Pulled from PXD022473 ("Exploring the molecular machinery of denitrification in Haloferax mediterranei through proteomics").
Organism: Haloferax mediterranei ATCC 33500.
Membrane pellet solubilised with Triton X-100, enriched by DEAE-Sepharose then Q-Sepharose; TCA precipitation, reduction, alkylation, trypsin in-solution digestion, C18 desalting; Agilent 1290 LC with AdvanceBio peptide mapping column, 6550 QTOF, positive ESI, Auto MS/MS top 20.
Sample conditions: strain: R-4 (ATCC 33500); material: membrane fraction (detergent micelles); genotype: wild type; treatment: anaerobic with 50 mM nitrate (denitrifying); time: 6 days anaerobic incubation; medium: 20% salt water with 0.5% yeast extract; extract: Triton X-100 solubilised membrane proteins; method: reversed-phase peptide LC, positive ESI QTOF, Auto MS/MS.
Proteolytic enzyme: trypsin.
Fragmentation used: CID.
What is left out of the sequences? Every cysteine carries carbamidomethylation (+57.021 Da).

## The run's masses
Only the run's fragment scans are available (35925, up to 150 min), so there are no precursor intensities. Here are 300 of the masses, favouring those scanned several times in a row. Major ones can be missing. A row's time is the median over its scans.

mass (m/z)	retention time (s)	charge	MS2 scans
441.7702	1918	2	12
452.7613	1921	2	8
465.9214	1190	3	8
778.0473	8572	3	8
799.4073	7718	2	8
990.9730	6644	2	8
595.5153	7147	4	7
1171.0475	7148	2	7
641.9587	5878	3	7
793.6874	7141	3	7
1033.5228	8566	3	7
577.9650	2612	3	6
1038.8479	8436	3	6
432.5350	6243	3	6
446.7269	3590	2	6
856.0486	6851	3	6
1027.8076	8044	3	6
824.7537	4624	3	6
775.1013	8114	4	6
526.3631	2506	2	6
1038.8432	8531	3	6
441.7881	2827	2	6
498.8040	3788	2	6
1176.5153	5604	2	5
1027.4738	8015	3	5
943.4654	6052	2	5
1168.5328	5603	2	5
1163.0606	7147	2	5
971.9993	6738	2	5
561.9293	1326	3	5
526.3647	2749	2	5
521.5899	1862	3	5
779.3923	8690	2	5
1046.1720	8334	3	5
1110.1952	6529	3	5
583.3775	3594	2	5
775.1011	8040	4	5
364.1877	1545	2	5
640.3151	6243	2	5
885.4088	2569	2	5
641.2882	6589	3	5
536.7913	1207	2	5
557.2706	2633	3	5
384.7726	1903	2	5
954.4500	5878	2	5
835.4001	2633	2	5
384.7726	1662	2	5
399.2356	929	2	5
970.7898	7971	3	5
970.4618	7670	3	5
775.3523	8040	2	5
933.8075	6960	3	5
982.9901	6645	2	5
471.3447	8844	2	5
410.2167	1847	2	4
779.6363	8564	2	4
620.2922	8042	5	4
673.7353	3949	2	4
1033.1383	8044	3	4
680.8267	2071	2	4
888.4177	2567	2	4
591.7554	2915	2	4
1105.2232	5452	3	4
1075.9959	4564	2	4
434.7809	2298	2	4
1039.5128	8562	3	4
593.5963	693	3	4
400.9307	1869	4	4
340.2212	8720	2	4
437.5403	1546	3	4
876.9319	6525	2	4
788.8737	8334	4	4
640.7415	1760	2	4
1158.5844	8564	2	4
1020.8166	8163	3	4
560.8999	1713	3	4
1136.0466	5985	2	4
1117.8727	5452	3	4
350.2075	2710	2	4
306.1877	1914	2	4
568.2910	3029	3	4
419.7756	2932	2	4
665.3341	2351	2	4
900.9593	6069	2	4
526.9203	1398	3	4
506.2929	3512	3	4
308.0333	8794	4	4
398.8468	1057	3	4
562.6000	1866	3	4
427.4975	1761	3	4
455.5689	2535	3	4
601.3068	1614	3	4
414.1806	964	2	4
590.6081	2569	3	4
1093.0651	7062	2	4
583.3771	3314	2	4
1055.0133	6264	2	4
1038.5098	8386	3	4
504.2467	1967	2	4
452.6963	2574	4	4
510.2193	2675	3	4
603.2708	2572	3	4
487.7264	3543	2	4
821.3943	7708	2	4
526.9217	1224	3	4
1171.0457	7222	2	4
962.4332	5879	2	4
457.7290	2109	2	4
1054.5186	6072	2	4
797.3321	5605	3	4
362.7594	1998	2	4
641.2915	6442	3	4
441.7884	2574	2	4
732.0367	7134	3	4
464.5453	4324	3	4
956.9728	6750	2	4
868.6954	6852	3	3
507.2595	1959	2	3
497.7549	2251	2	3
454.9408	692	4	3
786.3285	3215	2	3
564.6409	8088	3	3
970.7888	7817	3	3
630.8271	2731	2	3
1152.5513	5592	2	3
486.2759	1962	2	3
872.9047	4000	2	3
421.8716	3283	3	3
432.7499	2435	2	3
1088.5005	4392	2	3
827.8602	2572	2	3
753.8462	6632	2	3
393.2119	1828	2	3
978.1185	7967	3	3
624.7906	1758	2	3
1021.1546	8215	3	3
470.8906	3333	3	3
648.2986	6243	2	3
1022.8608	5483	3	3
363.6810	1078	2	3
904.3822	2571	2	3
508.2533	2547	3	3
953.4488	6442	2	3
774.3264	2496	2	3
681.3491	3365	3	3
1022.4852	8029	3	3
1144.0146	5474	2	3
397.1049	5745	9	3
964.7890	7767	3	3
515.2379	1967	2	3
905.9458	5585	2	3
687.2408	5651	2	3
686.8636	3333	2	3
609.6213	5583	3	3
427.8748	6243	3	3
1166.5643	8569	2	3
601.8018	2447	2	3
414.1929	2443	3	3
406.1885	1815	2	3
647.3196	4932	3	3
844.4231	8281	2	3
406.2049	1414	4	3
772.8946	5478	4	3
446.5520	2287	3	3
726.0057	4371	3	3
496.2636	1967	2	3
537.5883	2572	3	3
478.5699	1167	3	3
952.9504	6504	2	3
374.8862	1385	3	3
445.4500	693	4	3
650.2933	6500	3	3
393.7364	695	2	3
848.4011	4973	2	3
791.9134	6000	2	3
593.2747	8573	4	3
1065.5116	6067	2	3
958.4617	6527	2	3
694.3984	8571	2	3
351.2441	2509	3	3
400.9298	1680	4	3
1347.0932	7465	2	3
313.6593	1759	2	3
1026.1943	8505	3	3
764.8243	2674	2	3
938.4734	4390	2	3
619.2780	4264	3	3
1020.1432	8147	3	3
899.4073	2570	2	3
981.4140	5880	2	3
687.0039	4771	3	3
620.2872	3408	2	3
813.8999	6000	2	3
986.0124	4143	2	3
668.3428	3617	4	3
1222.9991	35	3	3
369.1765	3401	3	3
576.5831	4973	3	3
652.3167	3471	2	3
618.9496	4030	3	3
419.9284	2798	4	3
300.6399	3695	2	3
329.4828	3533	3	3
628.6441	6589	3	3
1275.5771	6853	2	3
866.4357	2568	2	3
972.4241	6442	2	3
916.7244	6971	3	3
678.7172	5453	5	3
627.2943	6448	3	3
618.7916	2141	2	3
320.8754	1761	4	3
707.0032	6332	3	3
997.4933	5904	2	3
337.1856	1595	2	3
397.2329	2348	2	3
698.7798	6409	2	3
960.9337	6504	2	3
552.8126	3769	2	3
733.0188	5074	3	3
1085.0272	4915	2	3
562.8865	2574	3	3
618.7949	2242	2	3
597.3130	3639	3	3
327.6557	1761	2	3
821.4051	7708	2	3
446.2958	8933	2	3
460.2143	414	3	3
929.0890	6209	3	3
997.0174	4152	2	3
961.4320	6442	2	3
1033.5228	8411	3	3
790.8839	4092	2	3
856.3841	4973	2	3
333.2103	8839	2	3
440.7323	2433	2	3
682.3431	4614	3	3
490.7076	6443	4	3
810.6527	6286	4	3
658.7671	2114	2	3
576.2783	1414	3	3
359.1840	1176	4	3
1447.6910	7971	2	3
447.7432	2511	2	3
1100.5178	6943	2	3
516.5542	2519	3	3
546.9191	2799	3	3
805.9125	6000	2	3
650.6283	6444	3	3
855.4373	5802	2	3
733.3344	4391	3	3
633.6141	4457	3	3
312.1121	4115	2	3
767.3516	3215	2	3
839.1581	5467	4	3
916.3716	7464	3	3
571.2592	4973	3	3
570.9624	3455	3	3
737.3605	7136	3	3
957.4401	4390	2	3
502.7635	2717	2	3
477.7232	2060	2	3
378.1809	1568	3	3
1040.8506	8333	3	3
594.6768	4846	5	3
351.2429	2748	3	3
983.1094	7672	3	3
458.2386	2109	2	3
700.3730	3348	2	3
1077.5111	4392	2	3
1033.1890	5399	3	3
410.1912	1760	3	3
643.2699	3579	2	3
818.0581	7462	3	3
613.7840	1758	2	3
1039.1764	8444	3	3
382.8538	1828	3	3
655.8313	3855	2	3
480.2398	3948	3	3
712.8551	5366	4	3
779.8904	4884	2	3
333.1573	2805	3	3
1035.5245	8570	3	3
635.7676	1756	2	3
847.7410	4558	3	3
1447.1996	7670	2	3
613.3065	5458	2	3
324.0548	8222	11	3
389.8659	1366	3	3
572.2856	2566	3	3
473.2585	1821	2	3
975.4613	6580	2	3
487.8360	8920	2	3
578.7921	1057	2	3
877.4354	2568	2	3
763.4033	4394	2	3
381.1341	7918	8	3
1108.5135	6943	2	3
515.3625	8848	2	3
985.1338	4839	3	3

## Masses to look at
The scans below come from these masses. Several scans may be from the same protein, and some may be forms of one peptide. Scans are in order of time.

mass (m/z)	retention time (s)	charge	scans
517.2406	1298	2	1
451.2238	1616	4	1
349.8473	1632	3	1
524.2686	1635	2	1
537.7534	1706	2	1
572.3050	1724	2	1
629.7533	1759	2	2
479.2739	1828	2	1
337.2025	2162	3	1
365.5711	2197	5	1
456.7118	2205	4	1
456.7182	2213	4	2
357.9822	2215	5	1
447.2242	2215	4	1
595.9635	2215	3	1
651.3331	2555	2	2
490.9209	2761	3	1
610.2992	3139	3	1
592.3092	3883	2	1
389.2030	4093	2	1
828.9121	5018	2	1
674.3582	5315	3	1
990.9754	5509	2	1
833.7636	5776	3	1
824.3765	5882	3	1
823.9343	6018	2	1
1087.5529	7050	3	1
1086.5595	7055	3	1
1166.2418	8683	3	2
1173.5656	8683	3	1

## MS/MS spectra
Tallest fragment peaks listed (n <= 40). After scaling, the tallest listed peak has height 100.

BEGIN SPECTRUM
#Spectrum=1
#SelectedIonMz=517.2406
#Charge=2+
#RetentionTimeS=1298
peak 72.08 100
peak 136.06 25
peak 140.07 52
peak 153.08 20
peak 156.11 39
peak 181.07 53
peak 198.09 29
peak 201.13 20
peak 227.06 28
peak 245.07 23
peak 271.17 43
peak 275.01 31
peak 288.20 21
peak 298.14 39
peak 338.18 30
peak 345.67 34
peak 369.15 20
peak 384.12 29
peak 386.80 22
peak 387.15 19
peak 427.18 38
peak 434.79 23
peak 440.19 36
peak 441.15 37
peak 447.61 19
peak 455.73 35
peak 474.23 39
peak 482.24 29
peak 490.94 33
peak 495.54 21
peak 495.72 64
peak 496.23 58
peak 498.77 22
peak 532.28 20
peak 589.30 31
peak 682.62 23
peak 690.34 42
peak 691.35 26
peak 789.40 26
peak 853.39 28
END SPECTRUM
Ion assignments: 532.28 is y4; 589.30 is y5 +G; 690.34 is y6 +T; 345.67 is y6++; 789.40 is y7 +V; 245.07 is b2 +ED; 227.06 is b2-H2O; 427.18 is b4-H2O; 72.08 is immonium V
Possible peptides: {"EDVTGEVER": "90%"}
From: AAA family ATPase (aaa, I3R764)

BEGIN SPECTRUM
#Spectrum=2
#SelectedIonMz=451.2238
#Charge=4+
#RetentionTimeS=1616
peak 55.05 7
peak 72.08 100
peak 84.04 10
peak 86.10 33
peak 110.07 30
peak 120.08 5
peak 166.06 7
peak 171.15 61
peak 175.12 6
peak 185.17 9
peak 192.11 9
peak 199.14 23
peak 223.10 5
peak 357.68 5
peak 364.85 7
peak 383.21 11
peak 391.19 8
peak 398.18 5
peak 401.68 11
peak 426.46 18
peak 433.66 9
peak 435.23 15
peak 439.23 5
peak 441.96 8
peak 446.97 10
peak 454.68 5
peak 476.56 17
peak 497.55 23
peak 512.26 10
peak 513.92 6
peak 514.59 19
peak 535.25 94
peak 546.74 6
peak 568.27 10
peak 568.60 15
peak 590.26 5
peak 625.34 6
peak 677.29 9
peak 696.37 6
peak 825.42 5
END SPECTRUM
Ion assignments: 175.12 is y1 +R; 383.21 is y3 +HA; 192.11 is y3++; 512.26 is y4 +E; 625.34 is y5 +I; 696.37 is y6 +A; 825.42 is y7 +E; 677.29 is y11++; 497.55 is y12+++ +H; 535.25 is y13+++ +L; 568.27 is y14+++ +V; 199.14 is b2 +VV; 171.15 is a2; 446.97 is precursor-NH3++++; 398.18 is LHM(ox) internal; 72.08 is immonium V; 84.04 is immonium E-H2O; 86.10 is immonium L/I; 110.07 is immonium H
Possible peptides: {"VVLHM(ox)DHEEAIEHAR": "98%"}
From: DUF302 domain-containing protein (HFX_0694, I3R2F7)

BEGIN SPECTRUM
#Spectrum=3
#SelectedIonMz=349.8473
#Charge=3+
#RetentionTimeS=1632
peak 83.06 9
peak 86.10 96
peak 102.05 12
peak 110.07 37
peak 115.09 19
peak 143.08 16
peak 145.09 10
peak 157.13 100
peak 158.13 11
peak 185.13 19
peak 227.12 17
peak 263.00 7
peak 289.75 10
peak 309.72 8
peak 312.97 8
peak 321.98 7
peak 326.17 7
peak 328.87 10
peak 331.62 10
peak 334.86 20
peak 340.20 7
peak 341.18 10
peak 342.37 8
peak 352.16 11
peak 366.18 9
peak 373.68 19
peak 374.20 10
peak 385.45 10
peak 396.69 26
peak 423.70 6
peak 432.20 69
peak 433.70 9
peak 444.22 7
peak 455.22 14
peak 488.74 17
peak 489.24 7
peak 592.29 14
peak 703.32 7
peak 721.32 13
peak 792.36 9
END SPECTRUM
Ion assignments: 227.12 is y2 +HA; 340.20 is y3 +L; 455.22 is y4 +D; 592.29 is y5 +H; 721.32 is y6 +E; 792.36 is y7 +A; 396.69 is y7++; 432.20 is y8++ +A; 488.74 is y9++ +I; 185.13 is b2 +AI; 703.32 is y6-H2O; 352.16 is y6-H2O++; 157.13 is a2; 115.09 is AA-CO internal; 143.08 is AA internal; 366.18 is HDL internal; 86.10 is immonium L/I; 102.05 is immonium E; 110.07 is immonium H
Possible peptides: {"AIAAEHDLHA": "99%"}
From: Glutamine synthetase 3 (glnA3, I3R176)

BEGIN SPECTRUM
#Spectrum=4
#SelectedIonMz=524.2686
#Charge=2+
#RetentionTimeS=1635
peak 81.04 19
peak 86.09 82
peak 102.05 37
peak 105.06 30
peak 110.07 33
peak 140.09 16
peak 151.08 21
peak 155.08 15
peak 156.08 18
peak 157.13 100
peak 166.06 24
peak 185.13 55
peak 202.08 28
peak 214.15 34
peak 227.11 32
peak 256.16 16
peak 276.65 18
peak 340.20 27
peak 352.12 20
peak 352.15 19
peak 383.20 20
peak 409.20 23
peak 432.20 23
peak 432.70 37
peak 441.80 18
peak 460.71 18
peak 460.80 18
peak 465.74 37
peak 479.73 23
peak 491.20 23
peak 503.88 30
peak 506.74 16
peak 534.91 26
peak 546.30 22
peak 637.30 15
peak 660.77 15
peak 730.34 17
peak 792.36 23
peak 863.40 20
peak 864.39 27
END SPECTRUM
Ion assignments: 227.11 is y2 +HA; 340.20 is y3 +L; 792.36 is y7; 863.40 is y8 +A; 432.20 is y8++; 185.13 is b2 +AI; 256.16 is b3 +A; 479.73 is b9++; 352.15 is y6-H2O++; 157.13 is a2; 86.09 is immonium L/I; 102.05 is immonium E; 110.07 is immonium H
Possible peptides: {"AIAAEHDLHA": "35%"}
From: Glutamine synthetase 3 (glnA3, I3R176), if the peptide is right

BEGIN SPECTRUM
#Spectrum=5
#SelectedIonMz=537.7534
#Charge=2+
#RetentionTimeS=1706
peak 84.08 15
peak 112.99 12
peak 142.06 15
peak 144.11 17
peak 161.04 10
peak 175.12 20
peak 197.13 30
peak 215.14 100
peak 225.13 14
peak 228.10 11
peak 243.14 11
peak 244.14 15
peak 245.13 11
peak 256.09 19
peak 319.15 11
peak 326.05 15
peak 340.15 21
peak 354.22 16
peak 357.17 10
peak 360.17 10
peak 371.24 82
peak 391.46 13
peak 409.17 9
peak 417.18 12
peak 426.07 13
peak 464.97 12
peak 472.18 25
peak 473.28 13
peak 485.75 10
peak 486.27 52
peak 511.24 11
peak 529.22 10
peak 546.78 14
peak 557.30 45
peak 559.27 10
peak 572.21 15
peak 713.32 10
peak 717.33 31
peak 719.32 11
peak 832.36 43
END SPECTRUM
Ion assignments: 175.12 is y1 +R; 371.24 is y3 +PV; 486.27 is y4 +D; 557.30 is y5 +A; 717.33 is y6 +C; 832.36 is y7 +D; 243.14 is b2 +EL; 354.22 is y3-NH3; 225.13 is b2-H2O; 340.15 is b3-H2O; 215.14 is a2; 197.13 is PV internal
Possible peptides: {"ELDCADPVR": "90%"}
From: Glutamine synthetase 3 (glnA3, I3R176)

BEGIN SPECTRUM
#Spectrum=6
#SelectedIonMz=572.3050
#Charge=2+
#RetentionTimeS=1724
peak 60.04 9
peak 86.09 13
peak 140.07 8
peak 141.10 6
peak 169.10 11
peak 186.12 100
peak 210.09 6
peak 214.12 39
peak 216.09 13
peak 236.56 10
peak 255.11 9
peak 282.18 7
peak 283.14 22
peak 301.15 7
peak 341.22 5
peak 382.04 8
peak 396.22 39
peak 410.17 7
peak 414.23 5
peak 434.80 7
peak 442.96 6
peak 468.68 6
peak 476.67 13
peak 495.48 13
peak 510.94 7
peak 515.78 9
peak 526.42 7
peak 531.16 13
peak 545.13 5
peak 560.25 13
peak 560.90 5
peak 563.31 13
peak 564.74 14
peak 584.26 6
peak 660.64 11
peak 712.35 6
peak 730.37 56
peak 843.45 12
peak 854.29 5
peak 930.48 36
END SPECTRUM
Ion assignments: 730.37 is y7; 843.45 is y8 +I; 930.48 is y9 +S; 214.12 is b2 +NV; 301.15 is b3 +S; 414.23 is b4 +I; 283.14 is b3-H2O; 396.22 is b4-H2O; 186.12 is a2; 282.18 is IPA internal; 60.04 is immonium S
Possible peptides: {"NVSIPASQAEK": "90%"}
From: Glutamine synthetase 3 (glnA3, I3R176)

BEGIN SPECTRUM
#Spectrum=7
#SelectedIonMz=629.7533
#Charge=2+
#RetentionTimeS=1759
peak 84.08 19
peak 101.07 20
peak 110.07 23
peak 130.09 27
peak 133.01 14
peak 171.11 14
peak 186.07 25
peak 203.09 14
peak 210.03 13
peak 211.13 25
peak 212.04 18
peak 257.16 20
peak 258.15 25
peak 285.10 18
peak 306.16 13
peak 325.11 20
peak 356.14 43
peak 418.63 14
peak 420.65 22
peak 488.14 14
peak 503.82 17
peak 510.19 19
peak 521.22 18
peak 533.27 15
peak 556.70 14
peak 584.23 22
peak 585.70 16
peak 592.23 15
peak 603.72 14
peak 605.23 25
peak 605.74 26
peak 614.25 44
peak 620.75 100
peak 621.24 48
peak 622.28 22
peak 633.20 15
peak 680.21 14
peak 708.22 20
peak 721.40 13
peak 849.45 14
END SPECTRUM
Ion assignments: nothing assigned
Possible peptides: no reliable match

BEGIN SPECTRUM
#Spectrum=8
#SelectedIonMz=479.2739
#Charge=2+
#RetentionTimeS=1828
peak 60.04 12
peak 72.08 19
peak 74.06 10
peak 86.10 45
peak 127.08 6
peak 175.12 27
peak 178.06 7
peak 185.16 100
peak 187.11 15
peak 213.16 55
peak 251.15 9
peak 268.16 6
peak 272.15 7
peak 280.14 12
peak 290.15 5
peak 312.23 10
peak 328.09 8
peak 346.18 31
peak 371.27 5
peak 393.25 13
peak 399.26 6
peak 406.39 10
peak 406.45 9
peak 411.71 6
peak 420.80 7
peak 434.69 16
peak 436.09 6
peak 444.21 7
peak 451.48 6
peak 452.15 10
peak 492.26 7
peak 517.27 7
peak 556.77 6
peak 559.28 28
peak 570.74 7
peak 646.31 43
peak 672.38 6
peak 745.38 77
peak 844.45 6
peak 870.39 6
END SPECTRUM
Ion assignments: 175.12 is y1 +R; 559.28 is y5; 280.14 is y5++; 646.31 is y6 +S; 745.38 is y7 +V; 844.45 is y8 +V; 213.16 is b2 +LV; 312.23 is b3 +V; 399.26 is b4 +S; 185.16 is a2; 371.27 is a4; 187.11 is VS internal; 72.08 is immonium V; 86.10 is immonium L/I
Possible peptides: {"LVVSPTADR": "99%"}
From: Adenosine deaminase (HFX_2758, I3R875)

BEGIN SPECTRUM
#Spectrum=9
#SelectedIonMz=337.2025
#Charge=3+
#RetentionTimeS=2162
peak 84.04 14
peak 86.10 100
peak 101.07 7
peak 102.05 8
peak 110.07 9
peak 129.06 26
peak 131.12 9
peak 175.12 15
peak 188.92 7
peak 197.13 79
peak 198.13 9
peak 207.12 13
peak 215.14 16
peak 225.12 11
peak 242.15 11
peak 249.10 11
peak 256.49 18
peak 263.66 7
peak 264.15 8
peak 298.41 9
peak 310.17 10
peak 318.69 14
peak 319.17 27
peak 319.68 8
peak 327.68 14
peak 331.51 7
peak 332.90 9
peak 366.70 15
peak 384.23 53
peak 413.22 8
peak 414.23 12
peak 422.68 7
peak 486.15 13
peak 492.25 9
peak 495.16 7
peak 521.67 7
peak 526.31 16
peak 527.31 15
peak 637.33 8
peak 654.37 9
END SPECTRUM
Ion assignments: 175.12 is y1 +R; 413.22 is y3 +HT; 207.12 is y3++; 526.31 is y4 +I; 263.66 is y4++; 654.37 is y5 +Q; 327.68 is y5++; 384.23 is y6++ +L; 318.69 is y5-H2O++; 319.17 is y5-NH3++; 225.12 is b2-H2O; 102.05 is a1; 215.14 is a2; 242.15 is LQ internal; 84.04 is immonium E-H2O; 86.10 is immonium L/I; 101.07 is immonium Q; 110.07 is immonium H
Possible peptides: {"EILQIHTR": "90%"}
From: AAA family ATPase (aaa, I3R764)

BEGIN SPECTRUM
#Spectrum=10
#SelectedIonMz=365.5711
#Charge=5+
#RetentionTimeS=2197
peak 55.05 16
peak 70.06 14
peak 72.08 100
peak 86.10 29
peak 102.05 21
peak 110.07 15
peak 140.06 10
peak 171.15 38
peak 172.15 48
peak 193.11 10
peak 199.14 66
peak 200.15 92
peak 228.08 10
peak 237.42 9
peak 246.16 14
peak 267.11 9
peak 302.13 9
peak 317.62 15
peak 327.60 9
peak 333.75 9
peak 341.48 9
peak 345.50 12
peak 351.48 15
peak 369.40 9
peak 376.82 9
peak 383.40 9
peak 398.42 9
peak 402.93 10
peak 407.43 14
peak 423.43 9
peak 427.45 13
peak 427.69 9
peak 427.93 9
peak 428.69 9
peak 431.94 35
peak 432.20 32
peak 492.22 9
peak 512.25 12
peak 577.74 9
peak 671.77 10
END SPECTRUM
Ion assignments: nothing assigned
Possible peptides: unknown

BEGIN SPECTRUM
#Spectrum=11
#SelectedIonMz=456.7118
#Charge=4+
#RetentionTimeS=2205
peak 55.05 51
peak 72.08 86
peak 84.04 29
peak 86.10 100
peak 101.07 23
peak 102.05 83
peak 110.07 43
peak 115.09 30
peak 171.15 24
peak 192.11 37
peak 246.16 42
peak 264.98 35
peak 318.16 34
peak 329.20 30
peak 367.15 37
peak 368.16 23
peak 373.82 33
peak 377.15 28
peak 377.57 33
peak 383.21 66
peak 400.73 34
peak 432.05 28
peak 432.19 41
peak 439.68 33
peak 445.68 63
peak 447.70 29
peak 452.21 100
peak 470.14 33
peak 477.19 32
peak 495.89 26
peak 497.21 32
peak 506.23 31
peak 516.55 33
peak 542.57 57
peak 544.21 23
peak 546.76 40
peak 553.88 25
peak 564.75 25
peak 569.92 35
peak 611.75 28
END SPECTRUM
Ion assignments: nothing assigned
Possible peptides: not identified

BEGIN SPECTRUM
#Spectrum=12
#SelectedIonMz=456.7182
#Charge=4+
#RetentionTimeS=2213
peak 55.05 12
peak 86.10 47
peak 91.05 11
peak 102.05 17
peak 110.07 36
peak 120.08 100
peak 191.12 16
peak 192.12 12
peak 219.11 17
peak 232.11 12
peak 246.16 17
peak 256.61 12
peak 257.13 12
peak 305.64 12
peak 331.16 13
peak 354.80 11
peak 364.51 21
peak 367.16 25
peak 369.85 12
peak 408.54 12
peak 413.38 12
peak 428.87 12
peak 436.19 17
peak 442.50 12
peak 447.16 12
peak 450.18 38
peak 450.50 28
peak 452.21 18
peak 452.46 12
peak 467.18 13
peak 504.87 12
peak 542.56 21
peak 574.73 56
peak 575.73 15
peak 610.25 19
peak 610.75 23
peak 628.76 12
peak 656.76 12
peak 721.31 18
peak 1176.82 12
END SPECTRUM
Ion assignments: nothing assigned
Possible peptides: no confident match

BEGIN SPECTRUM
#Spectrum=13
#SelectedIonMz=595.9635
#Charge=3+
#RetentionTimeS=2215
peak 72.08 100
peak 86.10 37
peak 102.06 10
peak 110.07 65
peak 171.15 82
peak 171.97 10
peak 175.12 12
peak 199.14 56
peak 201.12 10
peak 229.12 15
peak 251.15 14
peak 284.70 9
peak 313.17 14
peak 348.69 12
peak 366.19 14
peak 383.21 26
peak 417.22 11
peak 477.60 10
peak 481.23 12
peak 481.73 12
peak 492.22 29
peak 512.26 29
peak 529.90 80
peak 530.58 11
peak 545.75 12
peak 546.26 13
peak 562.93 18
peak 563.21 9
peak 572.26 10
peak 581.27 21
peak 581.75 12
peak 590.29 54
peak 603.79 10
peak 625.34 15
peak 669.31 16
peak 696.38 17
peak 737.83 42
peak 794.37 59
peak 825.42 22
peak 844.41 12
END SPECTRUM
Against scan 2, the neutral mass is about 16.00 Da lighter. Shared peaks include that scan's b2, y1, y3, y4, y5, y6 and y7. Moved by the same mass, divided by the ion's charge: scan 2's y12+++ to 492.22.
Ion assignments: 175.12 is y1 +R; 383.21 is y3 +HA; 512.26 is y4 +E; 625.34 is y5 +I; 313.17 is y5++; 696.38 is y6 +A; 348.69 is y6++; 825.42 is y7 +E; 546.26 is y9++ +HE; 737.83 is y12++ +HMD; 492.22 is y12+++; 794.37 is y13++ +L; 199.14 is b2 +VV; 481.23 is b8++; 545.75 is b9++ +E; 581.27 is b10++ +A; 366.19 is y3-NH3; 572.26 is b10-H2O++; 171.15 is a2; 251.15 is LH internal; 72.08 is immonium V; 86.10 is immonium L/I; 110.07 is immonium H
Possible peptides: {"VVLHMDHEEAIEHAR": "99%"}
From: DUF302 domain-containing protein (HFX_0694, I3R2F7)

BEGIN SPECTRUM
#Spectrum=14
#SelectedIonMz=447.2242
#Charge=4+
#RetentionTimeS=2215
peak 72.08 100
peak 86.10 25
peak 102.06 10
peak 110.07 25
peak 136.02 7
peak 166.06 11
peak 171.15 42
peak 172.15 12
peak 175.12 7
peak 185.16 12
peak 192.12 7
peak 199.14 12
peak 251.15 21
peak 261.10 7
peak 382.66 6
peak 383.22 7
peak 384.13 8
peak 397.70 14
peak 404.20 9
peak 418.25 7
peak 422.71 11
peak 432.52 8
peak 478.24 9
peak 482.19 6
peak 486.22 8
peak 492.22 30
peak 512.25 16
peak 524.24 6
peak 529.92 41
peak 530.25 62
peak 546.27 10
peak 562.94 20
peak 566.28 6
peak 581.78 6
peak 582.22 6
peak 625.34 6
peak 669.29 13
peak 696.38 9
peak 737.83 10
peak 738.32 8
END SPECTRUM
Same neutral mass as scan 13, at another charge and at about the same time. Recurring here: that scan's y1, y3, y4, y5, y6, y9++, y12++ and y12+++.
Ion assignments: 175.12 is y1 +R; 383.22 is y3 +HA; 192.12 is y3++; 512.25 is y4 +E; 625.34 is y5 +I; 696.38 is y6 +A; 546.27 is y9++ +HEE; 669.29 is y11++ +MD; 737.83 is y12++ +H; 492.22 is y12+++; 529.92 is y13+++ +L; 562.94 is y14+++ +V; 199.14 is b2 +VV; 404.20 is y7-H2O++; 171.15 is a2; 251.15 is LH internal; 384.13 is HMD internal; 72.08 is immonium V; 86.10 is immonium L/I; 102.06 is immonium E; 110.07 is immonium H
Possible peptides: {"VVLHMDHEEAIEHAR": "99%"}
From: DUF302 domain-containing protein (HFX_0694, I3R2F7)

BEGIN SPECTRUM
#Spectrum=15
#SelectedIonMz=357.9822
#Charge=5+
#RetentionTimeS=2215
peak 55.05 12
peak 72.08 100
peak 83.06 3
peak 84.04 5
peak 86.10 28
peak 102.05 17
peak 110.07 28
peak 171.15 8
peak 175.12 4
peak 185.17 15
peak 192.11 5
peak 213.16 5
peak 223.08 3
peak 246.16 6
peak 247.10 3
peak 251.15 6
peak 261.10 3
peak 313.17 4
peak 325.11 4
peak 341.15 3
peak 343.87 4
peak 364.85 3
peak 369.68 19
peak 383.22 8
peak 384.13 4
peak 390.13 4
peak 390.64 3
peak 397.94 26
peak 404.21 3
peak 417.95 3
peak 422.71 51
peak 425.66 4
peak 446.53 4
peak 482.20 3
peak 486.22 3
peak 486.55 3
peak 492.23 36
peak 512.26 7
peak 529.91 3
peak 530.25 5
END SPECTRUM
The same neutral mass as scan 13, at another charge and at about the same time. Recurring here: scan 13's y1, y3, y4, y5++ and y12+++.
Ion assignments: 175.12 is y1 +R; 246.16 is y2 +A; 383.22 is y3 +H; 192.11 is y3++; 512.26 is y4 +E; 313.17 is y5++ +I; 446.53 is y11+++; 492.23 is y12+++ +H; 529.91 is y13+++ +L; 404.21 is y7-H2O++; 171.15 is a2; 185.17 is VL-CO internal; 213.16 is VL internal; 72.08 is immonium V; 86.10 is immonium L/I; 102.05 is immonium E; 110.07 is immonium H; 530.25 is y13+++ isotope
Possible peptides: {"VVLHMDHEEAIEHAR": "99%"}
From: DUF302 domain-containing protein (HFX_0694, I3R2F7)

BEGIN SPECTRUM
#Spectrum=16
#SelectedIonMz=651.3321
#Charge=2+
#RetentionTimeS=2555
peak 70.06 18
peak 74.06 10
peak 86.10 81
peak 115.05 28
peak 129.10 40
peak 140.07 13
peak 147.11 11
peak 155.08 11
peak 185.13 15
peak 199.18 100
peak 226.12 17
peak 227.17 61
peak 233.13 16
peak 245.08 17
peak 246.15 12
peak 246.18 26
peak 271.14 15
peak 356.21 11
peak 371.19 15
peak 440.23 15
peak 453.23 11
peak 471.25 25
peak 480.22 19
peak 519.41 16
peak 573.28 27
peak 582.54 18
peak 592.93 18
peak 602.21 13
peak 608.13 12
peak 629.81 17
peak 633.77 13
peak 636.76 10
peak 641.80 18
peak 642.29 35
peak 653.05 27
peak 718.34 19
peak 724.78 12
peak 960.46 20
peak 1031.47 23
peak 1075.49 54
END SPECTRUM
Ion assignments: 147.11 is y1 +K; 246.18 is y2 +V; 718.34 is y6; 960.46 is y8 +EL; 1075.49 is y9 +D; 227.17 is b2 +II; 471.25 is b4 +DE; 453.23 is b4-H2O; 199.18 is a2; 245.08 is DE internal; 86.10 is immonium L/I
Possible peptides: {"IIDELQDNDVK": "99%"}
From: Adenosine deaminase (HFX_2758, I3R875)

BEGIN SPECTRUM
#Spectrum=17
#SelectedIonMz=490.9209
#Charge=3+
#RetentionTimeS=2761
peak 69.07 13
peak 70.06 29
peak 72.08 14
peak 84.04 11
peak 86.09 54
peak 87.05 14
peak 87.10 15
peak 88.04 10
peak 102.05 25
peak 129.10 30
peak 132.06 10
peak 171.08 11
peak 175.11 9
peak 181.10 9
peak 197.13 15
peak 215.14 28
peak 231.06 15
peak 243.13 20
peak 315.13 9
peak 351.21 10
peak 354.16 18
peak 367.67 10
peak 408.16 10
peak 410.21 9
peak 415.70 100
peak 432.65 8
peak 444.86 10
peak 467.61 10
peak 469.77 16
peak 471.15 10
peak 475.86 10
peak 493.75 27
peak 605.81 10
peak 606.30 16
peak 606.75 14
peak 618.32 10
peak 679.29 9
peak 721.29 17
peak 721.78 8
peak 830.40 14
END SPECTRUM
Ion assignments: 618.32 is y5; 830.40 is y7 +PD; 415.70 is y7++; 493.75 is y9++ +GV; 410.21 is y11+++ +EI; 243.13 is b2 +EI; 129.10 is y1-H2O; 605.81 is y11-H2O++; 606.30 is y11-NH3++; 354.16 is b3-H2O; 102.05 is a1; 215.14 is a2; 197.13 is VP internal; 70.06 is immonium P; 72.08 is immonium V; 86.09 is immonium L/I
Possible peptides: {"EIEIGVPDEEGRK": "90%"}
From: AAA family ATPase (aaa, I3R764)

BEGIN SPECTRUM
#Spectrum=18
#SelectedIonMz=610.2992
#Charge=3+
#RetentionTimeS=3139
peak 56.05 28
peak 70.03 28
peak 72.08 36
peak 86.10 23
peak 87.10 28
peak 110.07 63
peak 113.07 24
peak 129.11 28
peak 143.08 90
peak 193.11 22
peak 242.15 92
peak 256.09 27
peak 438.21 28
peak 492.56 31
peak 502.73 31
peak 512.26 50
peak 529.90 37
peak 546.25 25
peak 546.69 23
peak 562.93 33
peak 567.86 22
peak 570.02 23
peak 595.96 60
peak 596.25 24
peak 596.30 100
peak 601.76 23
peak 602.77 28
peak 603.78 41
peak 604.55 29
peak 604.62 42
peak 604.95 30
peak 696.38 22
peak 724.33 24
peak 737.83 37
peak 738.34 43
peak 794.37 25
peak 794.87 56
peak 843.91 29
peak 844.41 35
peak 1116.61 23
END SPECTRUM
Relative to scan 13, the neutral mass is about 43.01 Da heavier. Shared peaks include scan 13's y4, y6, y12++ and y13++. Moved by the same mass, divided by the ion's charge: scan 13's b2 to 242.15, b8++ to 502.73, b10++ to 602.77.
Ion assignments: 512.26 is y4; 696.38 is y6 +AI; 603.78 is y10++; 737.83 is y12++ +HM; 794.37 is y13++ +L; 843.91 is y14++ +V; 143.08 is b1 +(carb)-V; 242.15 is b2 +V; 438.21 is b7++; 502.73 is b8++ +E; 602.77 is b10++ +EA; 604.62 is precursor-NH3+++; 72.08 is immonium V; 86.10 is immonium L/I; 110.07 is immonium H; 129.11 is immonium R; 738.34 is y12++ isotope; 844.41 is y14++ isotope
Possible peptides: {"(carb)-VVLHMDHEEAIEHAR": "85%"}
From: DUF302 domain-containing protein (HFX_0694, I3R2F7)

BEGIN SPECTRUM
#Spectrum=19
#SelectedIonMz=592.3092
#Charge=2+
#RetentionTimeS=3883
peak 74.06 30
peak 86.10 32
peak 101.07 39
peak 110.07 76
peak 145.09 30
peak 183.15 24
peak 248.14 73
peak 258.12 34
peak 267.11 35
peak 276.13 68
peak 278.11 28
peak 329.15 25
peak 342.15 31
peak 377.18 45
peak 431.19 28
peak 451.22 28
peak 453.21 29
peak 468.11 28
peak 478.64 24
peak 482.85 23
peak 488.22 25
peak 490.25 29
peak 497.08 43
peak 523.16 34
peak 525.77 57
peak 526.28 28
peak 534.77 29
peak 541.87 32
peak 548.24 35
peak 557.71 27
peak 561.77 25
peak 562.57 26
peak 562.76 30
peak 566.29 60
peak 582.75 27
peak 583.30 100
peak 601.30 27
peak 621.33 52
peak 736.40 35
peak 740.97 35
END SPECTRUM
Ion assignments: 453.21 is y4; 566.29 is y5 +L; 736.40 is y7 +GI; 276.13 is b2 +QF; 377.18 is b3 +T; 534.77 is b10++; 258.12 is b2-H2O; 431.19 is b4-NH3; 488.22 is b5-NH3; 601.30 is b6-NH3; 490.25 is b9-H2O++; 525.77 is b10-H2O++; 101.07 is a1; 248.14 is a2; 583.30 is precursor-H2O++; 267.11 is EH internal; 74.06 is immonium T; 86.10 is immonium L/I; 110.07 is immonium H
Possible peptides: {"QFTAGILEHAP": "99%"}
From: Glutamine synthetase 3 (glnA3, I3R176)

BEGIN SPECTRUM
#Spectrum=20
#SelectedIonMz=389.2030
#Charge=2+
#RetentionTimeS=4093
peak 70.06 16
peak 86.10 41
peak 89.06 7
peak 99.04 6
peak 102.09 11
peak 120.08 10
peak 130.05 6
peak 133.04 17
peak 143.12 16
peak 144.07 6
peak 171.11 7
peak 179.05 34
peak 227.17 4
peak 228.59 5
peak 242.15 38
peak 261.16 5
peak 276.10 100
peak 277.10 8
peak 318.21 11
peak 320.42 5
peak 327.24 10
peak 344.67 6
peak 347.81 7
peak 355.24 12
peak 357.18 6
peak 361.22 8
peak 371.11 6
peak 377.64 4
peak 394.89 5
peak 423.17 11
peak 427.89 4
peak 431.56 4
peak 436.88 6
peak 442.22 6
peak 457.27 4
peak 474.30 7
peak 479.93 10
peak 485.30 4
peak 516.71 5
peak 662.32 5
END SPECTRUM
Ion assignments: 179.05 is y1 +C; 276.10 is y2 +P; 423.17 is y3 +F; 242.15 is b3 +LGA; 355.24 is b4 +L; 143.12 is a2; 327.24 is a4; 261.16 is LF internal; 70.06 is immonium P; 86.10 is immonium L/I; 120.08 is immonium F
Possible peptides: {"LGALFPC": "85%"}
From: DUF302 domain-containing protein (HFX_0694, I3R2F7)

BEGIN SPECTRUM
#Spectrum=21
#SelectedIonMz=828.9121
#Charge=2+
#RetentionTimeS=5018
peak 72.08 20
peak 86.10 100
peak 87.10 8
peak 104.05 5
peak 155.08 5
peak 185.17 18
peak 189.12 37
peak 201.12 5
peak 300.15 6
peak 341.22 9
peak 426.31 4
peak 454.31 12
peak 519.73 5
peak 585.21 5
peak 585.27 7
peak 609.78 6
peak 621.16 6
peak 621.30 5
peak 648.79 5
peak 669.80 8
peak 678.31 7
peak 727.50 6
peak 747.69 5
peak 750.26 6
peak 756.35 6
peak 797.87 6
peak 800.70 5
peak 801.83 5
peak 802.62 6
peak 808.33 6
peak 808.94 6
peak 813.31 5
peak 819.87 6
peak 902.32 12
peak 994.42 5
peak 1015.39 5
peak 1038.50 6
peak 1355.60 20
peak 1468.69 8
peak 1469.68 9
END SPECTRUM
Ion assignments: 189.12 is y2 +VA; 454.31 is b5; 1038.50 is b10; 1355.60 is b13 +MAD; 1468.69 is b14 +I; 185.17 is a2; 341.22 is VGIA internal; 585.21 is PDNEE internal; 72.08 is immonium V; 86.10 is immonium L/I; 104.05 is immonium M; 1469.68 is b14 isotope
Possible peptides: {"LVGIAPDNEEMADIVA": "75%"}
From: DUF302 domain-containing protein (HFX_0694, I3R2F7), if the peptide is right

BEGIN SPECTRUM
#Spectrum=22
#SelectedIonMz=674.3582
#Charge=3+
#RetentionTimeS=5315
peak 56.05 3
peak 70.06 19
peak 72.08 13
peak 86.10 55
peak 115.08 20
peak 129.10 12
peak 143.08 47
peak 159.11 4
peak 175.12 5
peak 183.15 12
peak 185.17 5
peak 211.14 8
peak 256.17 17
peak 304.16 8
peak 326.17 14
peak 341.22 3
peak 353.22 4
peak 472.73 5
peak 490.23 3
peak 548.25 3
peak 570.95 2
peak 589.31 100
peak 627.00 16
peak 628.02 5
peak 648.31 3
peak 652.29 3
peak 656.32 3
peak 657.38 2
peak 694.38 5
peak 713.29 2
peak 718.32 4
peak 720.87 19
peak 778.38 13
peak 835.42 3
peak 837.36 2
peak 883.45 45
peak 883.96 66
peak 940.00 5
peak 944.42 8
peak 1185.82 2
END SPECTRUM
Ion assignments: 175.12 is y1 +R; 304.16 is y2 +E; 490.23 is y4 +GE; 718.32 is y6 +DI; 944.42 is y8 +PE; 472.73 is y8++; 720.87 is y13++; 778.38 is y14++ +D; 883.45 is y16++ +PI; 589.31 is y16+++; 940.00 is y17++ +L; 627.00 is y17+++; 143.08 is b1 +(carb)-V; 256.17 is b2 +L; 353.22 is b3 +P; 115.08 is a1; 326.17 is PID internal; 70.06 is immonium P; 72.08 is immonium V; 86.10 is immonium L/I; 883.96 is y16++ isotope
Possible peptides: {"(carb)-VLPIDPSAIKPEDIGEER": "85%"}
From: DUF302 domain-containing protein (HFX_0694, I3R2F7)

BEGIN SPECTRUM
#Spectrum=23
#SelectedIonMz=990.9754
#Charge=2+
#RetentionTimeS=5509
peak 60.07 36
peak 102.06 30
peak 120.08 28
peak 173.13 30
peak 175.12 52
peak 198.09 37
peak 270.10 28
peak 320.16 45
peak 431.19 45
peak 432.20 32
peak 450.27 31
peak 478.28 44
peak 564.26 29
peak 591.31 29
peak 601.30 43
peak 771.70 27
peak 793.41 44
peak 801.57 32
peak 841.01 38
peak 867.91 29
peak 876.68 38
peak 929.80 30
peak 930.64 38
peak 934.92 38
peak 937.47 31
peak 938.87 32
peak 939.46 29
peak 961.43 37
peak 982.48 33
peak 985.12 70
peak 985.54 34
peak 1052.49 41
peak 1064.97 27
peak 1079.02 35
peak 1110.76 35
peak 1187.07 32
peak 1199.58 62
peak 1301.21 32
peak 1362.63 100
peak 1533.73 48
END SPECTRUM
Ion assignments: 175.12 is y1 +R; 478.28 is y4 +GFV; 793.41 is y7 +SID; 937.47 is y9 +GS; 1052.49 is y10 +D; 1199.58 is y11 +F; 1362.63 is y12 +Y; 320.16 is b3 +AFT; 431.19 is b4-H2O; 601.30 is b6-H2O; 982.48 is precursor-NH3++; 102.06 is immonium E; 120.08 is immonium F
Possible peptides: {"AFTEGIYFDGSSIDGFVR": "90%"}
From: Glutamine synthetase 3 (glnA3, I3R176)

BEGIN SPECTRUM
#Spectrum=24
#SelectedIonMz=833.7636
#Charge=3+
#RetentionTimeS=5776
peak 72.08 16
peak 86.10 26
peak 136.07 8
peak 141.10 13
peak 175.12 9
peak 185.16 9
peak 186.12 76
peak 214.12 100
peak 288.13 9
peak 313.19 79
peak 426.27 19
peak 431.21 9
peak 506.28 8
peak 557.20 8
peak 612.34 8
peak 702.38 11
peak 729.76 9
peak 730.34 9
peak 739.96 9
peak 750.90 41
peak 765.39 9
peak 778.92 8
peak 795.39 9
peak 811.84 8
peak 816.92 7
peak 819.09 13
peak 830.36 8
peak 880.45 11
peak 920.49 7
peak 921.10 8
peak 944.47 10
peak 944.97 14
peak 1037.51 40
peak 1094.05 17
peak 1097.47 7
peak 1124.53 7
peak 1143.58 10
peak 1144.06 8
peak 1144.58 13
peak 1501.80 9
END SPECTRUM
Ion assignments: 175.12 is y1 +R; 506.28 is y4 +SIM; 702.38 is y12++; 750.90 is y13++ +P; 944.47 is y16++ +EEE; 1037.51 is y17++ +W; 1094.05 is y18++ +I; 1143.58 is y19++ +V; 214.12 is b2 +NV; 313.19 is b3 +V; 426.27 is b4 +I; 612.34 is b5 +W; 186.12 is a2; 72.08 is immonium V; 86.10 is immonium L/I; 944.97 is y16++ isotope
Possible peptides: {"NVVIWEEEPGTQVVYHLSIMR": "90%"}
From: DUF302 domain-containing protein (HFX_0694, I3R2F7)

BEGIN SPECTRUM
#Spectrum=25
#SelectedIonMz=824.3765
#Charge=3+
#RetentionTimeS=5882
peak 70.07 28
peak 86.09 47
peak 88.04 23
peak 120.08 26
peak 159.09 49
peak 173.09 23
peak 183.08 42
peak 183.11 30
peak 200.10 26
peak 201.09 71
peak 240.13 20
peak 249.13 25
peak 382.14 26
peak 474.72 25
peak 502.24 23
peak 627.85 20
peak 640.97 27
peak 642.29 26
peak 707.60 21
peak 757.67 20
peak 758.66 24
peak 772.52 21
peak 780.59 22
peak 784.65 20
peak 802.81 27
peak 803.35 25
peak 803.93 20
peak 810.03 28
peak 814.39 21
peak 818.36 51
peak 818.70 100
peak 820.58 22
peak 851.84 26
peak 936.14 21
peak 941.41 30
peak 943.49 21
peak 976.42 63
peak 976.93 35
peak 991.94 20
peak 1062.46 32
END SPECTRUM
Ion assignments: nothing assigned
Possible peptides: no confident match

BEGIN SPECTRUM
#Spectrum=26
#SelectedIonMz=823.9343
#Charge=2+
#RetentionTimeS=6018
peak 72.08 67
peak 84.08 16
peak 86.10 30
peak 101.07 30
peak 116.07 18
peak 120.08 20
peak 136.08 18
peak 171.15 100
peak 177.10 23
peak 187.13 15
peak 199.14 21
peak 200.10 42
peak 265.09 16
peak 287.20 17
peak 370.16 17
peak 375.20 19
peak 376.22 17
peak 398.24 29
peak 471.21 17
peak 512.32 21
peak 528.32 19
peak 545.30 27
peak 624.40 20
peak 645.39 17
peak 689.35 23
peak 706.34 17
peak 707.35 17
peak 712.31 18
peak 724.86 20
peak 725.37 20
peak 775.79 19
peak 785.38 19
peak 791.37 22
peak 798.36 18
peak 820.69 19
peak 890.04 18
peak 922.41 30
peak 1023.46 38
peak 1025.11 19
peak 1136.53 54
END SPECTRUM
Ion assignments: 375.20 is y3 +EAR; 545.30 is y5 +GL; 791.37 is y7 +MD; 922.41 is y8 +M; 1023.46 is y9 +T; 1136.53 is y10 +L; 689.35 is y12++ +QL; 724.86 is y13++ +A; 199.14 is b2 +VV; 398.24 is b4 +AQ; 624.40 is b6 +LL; 171.15 is a2; 200.10 is AQ internal; 72.08 is immonium V; 86.10 is immonium L/I; 101.07 is immonium Q
Possible peptides: {"VVAQLLTMMDGLEAR": "99%"}
From: AAA family ATPase (aaa, I3R764)

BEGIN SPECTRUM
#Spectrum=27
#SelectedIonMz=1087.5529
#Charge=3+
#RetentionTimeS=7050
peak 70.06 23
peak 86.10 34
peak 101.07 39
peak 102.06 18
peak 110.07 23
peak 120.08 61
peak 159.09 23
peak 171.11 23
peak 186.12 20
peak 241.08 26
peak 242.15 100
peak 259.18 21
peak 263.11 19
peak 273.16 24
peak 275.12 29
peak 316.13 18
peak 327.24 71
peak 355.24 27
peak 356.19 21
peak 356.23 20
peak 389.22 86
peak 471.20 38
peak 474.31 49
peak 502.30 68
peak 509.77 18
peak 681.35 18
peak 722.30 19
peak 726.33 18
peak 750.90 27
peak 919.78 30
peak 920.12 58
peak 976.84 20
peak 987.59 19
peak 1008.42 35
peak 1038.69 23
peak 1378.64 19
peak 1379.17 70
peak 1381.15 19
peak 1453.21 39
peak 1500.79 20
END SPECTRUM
Ion assignments: 509.77 is y8++; 1500.79 is y13; 750.90 is y13++; 1379.17 is y23++; 171.11 is b2 +LG; 242.15 is b3 +A; 355.24 is b4 +L; 502.30 is b5 +F; 327.24 is a4; 474.31 is a5; 389.22 is GALF internal; 70.06 is immonium P; 86.10 is immonium L/I; 101.07 is immonium Q; 102.06 is immonium E; 110.07 is immonium H; 120.08 is immonium F; 159.09 is immonium W
Possible peptides: {"LGALFPCN(deam)VVIWEEEPGTQVVYHLSIMR as its M+2 isotope": "60%"}
From: DUF302 domain-containing protein (HFX_0694, I3R2F7), if the peptide is right

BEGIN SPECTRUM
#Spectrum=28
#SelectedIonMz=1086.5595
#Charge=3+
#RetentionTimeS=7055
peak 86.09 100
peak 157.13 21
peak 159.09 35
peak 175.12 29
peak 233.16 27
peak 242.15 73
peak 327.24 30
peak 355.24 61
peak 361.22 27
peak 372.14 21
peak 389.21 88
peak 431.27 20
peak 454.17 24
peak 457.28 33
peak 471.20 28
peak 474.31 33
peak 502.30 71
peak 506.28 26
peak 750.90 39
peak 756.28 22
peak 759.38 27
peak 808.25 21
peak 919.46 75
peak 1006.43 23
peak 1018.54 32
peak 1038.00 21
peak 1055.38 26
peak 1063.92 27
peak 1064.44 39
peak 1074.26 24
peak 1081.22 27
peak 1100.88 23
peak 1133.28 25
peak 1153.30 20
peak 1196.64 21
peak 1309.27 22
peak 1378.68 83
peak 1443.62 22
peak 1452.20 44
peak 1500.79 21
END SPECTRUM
Relative to scan 24, the neutral mass is about 758.39 Da heavier. Shared peaks include that scan's y1, y4 and y13++.
Ion assignments: 175.12 is y1 +R; 506.28 is y4 +SIM; 1018.54 is y8; 1500.79 is y13; 750.90 is y13++; 1378.68 is y23++; 1452.20 is y24++ +F; 242.15 is b3 +LGA; 355.24 is b4 +L; 502.30 is b5 +F; 759.38 is b7 +PC; 474.31 is a5; 471.20 is PCNV internal; 86.09 is immonium L/I; 159.09 is immonium W
Possible peptides: {"LGALFPCNVVIWEEEPGTQVVYHLSIMR": "90%"}
From: DUF302 domain-containing protein (HFX_0694, I3R2F7)

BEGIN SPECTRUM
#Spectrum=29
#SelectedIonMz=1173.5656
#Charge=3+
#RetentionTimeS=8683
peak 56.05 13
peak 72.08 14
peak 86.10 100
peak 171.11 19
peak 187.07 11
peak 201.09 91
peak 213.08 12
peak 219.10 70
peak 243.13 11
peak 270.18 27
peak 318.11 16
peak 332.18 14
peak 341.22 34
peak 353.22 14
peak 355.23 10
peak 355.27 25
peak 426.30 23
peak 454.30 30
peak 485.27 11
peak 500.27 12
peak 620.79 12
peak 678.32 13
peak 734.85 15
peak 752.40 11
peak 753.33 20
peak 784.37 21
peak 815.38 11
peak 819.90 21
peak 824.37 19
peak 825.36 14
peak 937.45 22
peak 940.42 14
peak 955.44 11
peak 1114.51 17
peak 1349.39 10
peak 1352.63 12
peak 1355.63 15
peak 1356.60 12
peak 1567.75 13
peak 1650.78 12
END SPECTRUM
Ion assignments: nothing assigned
Possible peptides: no reliable match

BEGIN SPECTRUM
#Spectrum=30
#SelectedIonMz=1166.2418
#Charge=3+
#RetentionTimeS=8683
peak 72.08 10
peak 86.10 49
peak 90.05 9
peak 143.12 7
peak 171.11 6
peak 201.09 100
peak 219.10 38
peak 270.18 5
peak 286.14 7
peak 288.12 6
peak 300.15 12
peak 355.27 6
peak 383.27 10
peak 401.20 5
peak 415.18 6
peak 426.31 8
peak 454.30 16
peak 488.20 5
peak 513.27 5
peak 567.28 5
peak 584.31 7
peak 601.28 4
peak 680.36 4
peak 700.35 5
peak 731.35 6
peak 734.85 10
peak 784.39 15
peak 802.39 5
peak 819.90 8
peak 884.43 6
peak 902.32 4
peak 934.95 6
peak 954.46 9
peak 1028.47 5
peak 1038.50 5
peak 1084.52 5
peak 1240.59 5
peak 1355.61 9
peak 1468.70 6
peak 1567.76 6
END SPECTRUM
Ion assignments: 90.05 is y1 +A; 219.10 is y2 +E; 731.35 is y7; 802.39 is y8 +A; 270.18 is b3 +LVG; 383.27 is b4 +I; 454.30 is b5 +A; 1038.50 is b10; 1240.59 is b12 +MA; 1355.61 is b13 +D; 1468.70 is b14 +I; 1567.76 is b15 +V; 201.09 is y2-H2O; 784.39 is y8-H2O; 355.27 is a4; 426.31 is a5; 143.12 is GI-CO internal; 171.11 is GI internal; 286.14 is LDG internal; 288.12 is ETG internal; 300.15 is ADI internal; 401.20 is VAET internal; 415.18 is VDEA internal; 72.08 is immonium V; 86.10 is immonium L/I
Possible peptides: {"LVGIAPDNEEMADIVAETGELVDEALANLDGIEA": "90%"}
From: DUF302 domain-containing protein (HFX_0694, I3R2F7)

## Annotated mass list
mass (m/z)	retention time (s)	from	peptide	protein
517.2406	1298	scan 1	EDVTGEVER	aaa
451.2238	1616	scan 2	VVLHM(ox)DHEEAIEHAR	DUF302 domain-containing protein (I3R2F7)
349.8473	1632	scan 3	AIAAEHDLHA	glnA3
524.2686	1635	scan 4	AIAAEHDLHA (only a guess)	glnA3, if the peptide is right
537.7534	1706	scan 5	ELDCADPVR	glnA3
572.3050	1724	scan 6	NVSIPASQAEK	glnA3
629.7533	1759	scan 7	unknown	-
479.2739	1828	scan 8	LVVSPTADR	Adenosine deaminase (I3R875)
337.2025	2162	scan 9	EILQIHTR	aaa
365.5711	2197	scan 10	unknown	-
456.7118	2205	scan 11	unknown	-
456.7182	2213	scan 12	unknown	-
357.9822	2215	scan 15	VVLHMDHEEAIEHAR	DUF302 domain-containing protein (I3R2F7)
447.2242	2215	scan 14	VVLHMDHEEAIEHAR	DUF302 domain-containing protein (I3R2F7)
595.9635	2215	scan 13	VVLHMDHEEAIEHAR	DUF302 domain-containing protein (I3R2F7)
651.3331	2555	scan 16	IIDELQDNDVK	Adenosine deaminase (I3R875)
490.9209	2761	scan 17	EIEIGVPDEEGRK	aaa
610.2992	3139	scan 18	(carb)-VVLHMDHEEAIEHAR	DUF302 domain-containing protein (I3R2F7)
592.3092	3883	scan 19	QFTAGILEHAP	glnA3
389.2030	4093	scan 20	LGALFPC	DUF302 domain-containing protein (I3R2F7)
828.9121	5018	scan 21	LVGIAPDNEEMADIVA (uncertain)	DUF302 domain-containing protein (I3R2F7), if the peptide is right
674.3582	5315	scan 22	(carb)-VLPIDPSAIKPEDIGEER	DUF302 domain-containing protein (I3R2F7)
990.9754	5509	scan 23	AFTEGIYFDGSSIDGFVR	glnA3
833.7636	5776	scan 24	NVVIWEEEPGTQVVYHLSIMR	DUF302 domain-containing protein (I3R2F7)
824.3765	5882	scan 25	unknown	-
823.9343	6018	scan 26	VVAQLLTMMDGLEAR	aaa
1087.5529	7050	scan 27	LGALFPCN(deam)VVIWEEEPGTQVVYHLSIMR as its M+2 isotope (uncertain)	DUF302 domain-containing protein (I3R2F7), if the peptide is right
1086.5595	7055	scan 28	LGALFPCNVVIWEEEPGTQVVYHLSIMR	DUF302 domain-containing protein (I3R2F7)
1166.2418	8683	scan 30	LVGIAPDNEEMADIVAETGELVDEALANLDGIEA	DUF302 domain-containing protein (I3R2F7)
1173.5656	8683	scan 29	unknown	-

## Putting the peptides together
- Scans 1, 9, 17 and 26: 4 peptides of AAA family ATPase (aaa, I3R764). These scans cover residues 299-307, 309-323 and 351-371 of its 742 residues.
- Scans 2, 13, 14, 15, 18, 20, 22, 24, 28 and 30: 6 peptides of DUF302 domain-containing protein (HFX_0694, I3R2F7). These scans cover residues 2-34, 87-114 and 118-151 of its 151 residues. Scans 21 and 27 may belong here too.
- Scans 3, 5, 6, 19 and 23: 5 peptides of Glutamine synthetase 3 (glnA3, I3R176). These scans cover residues 44-72, 231-240, 284-294 and 373-381 of its 456 residues. Scan 4 may belong here too.
- Scans 8 and 16: 2 peptides of Adenosine deaminase (HFX_2758, I3R875). These scans cover residues 67-75 and 177-187 of its 196 residues.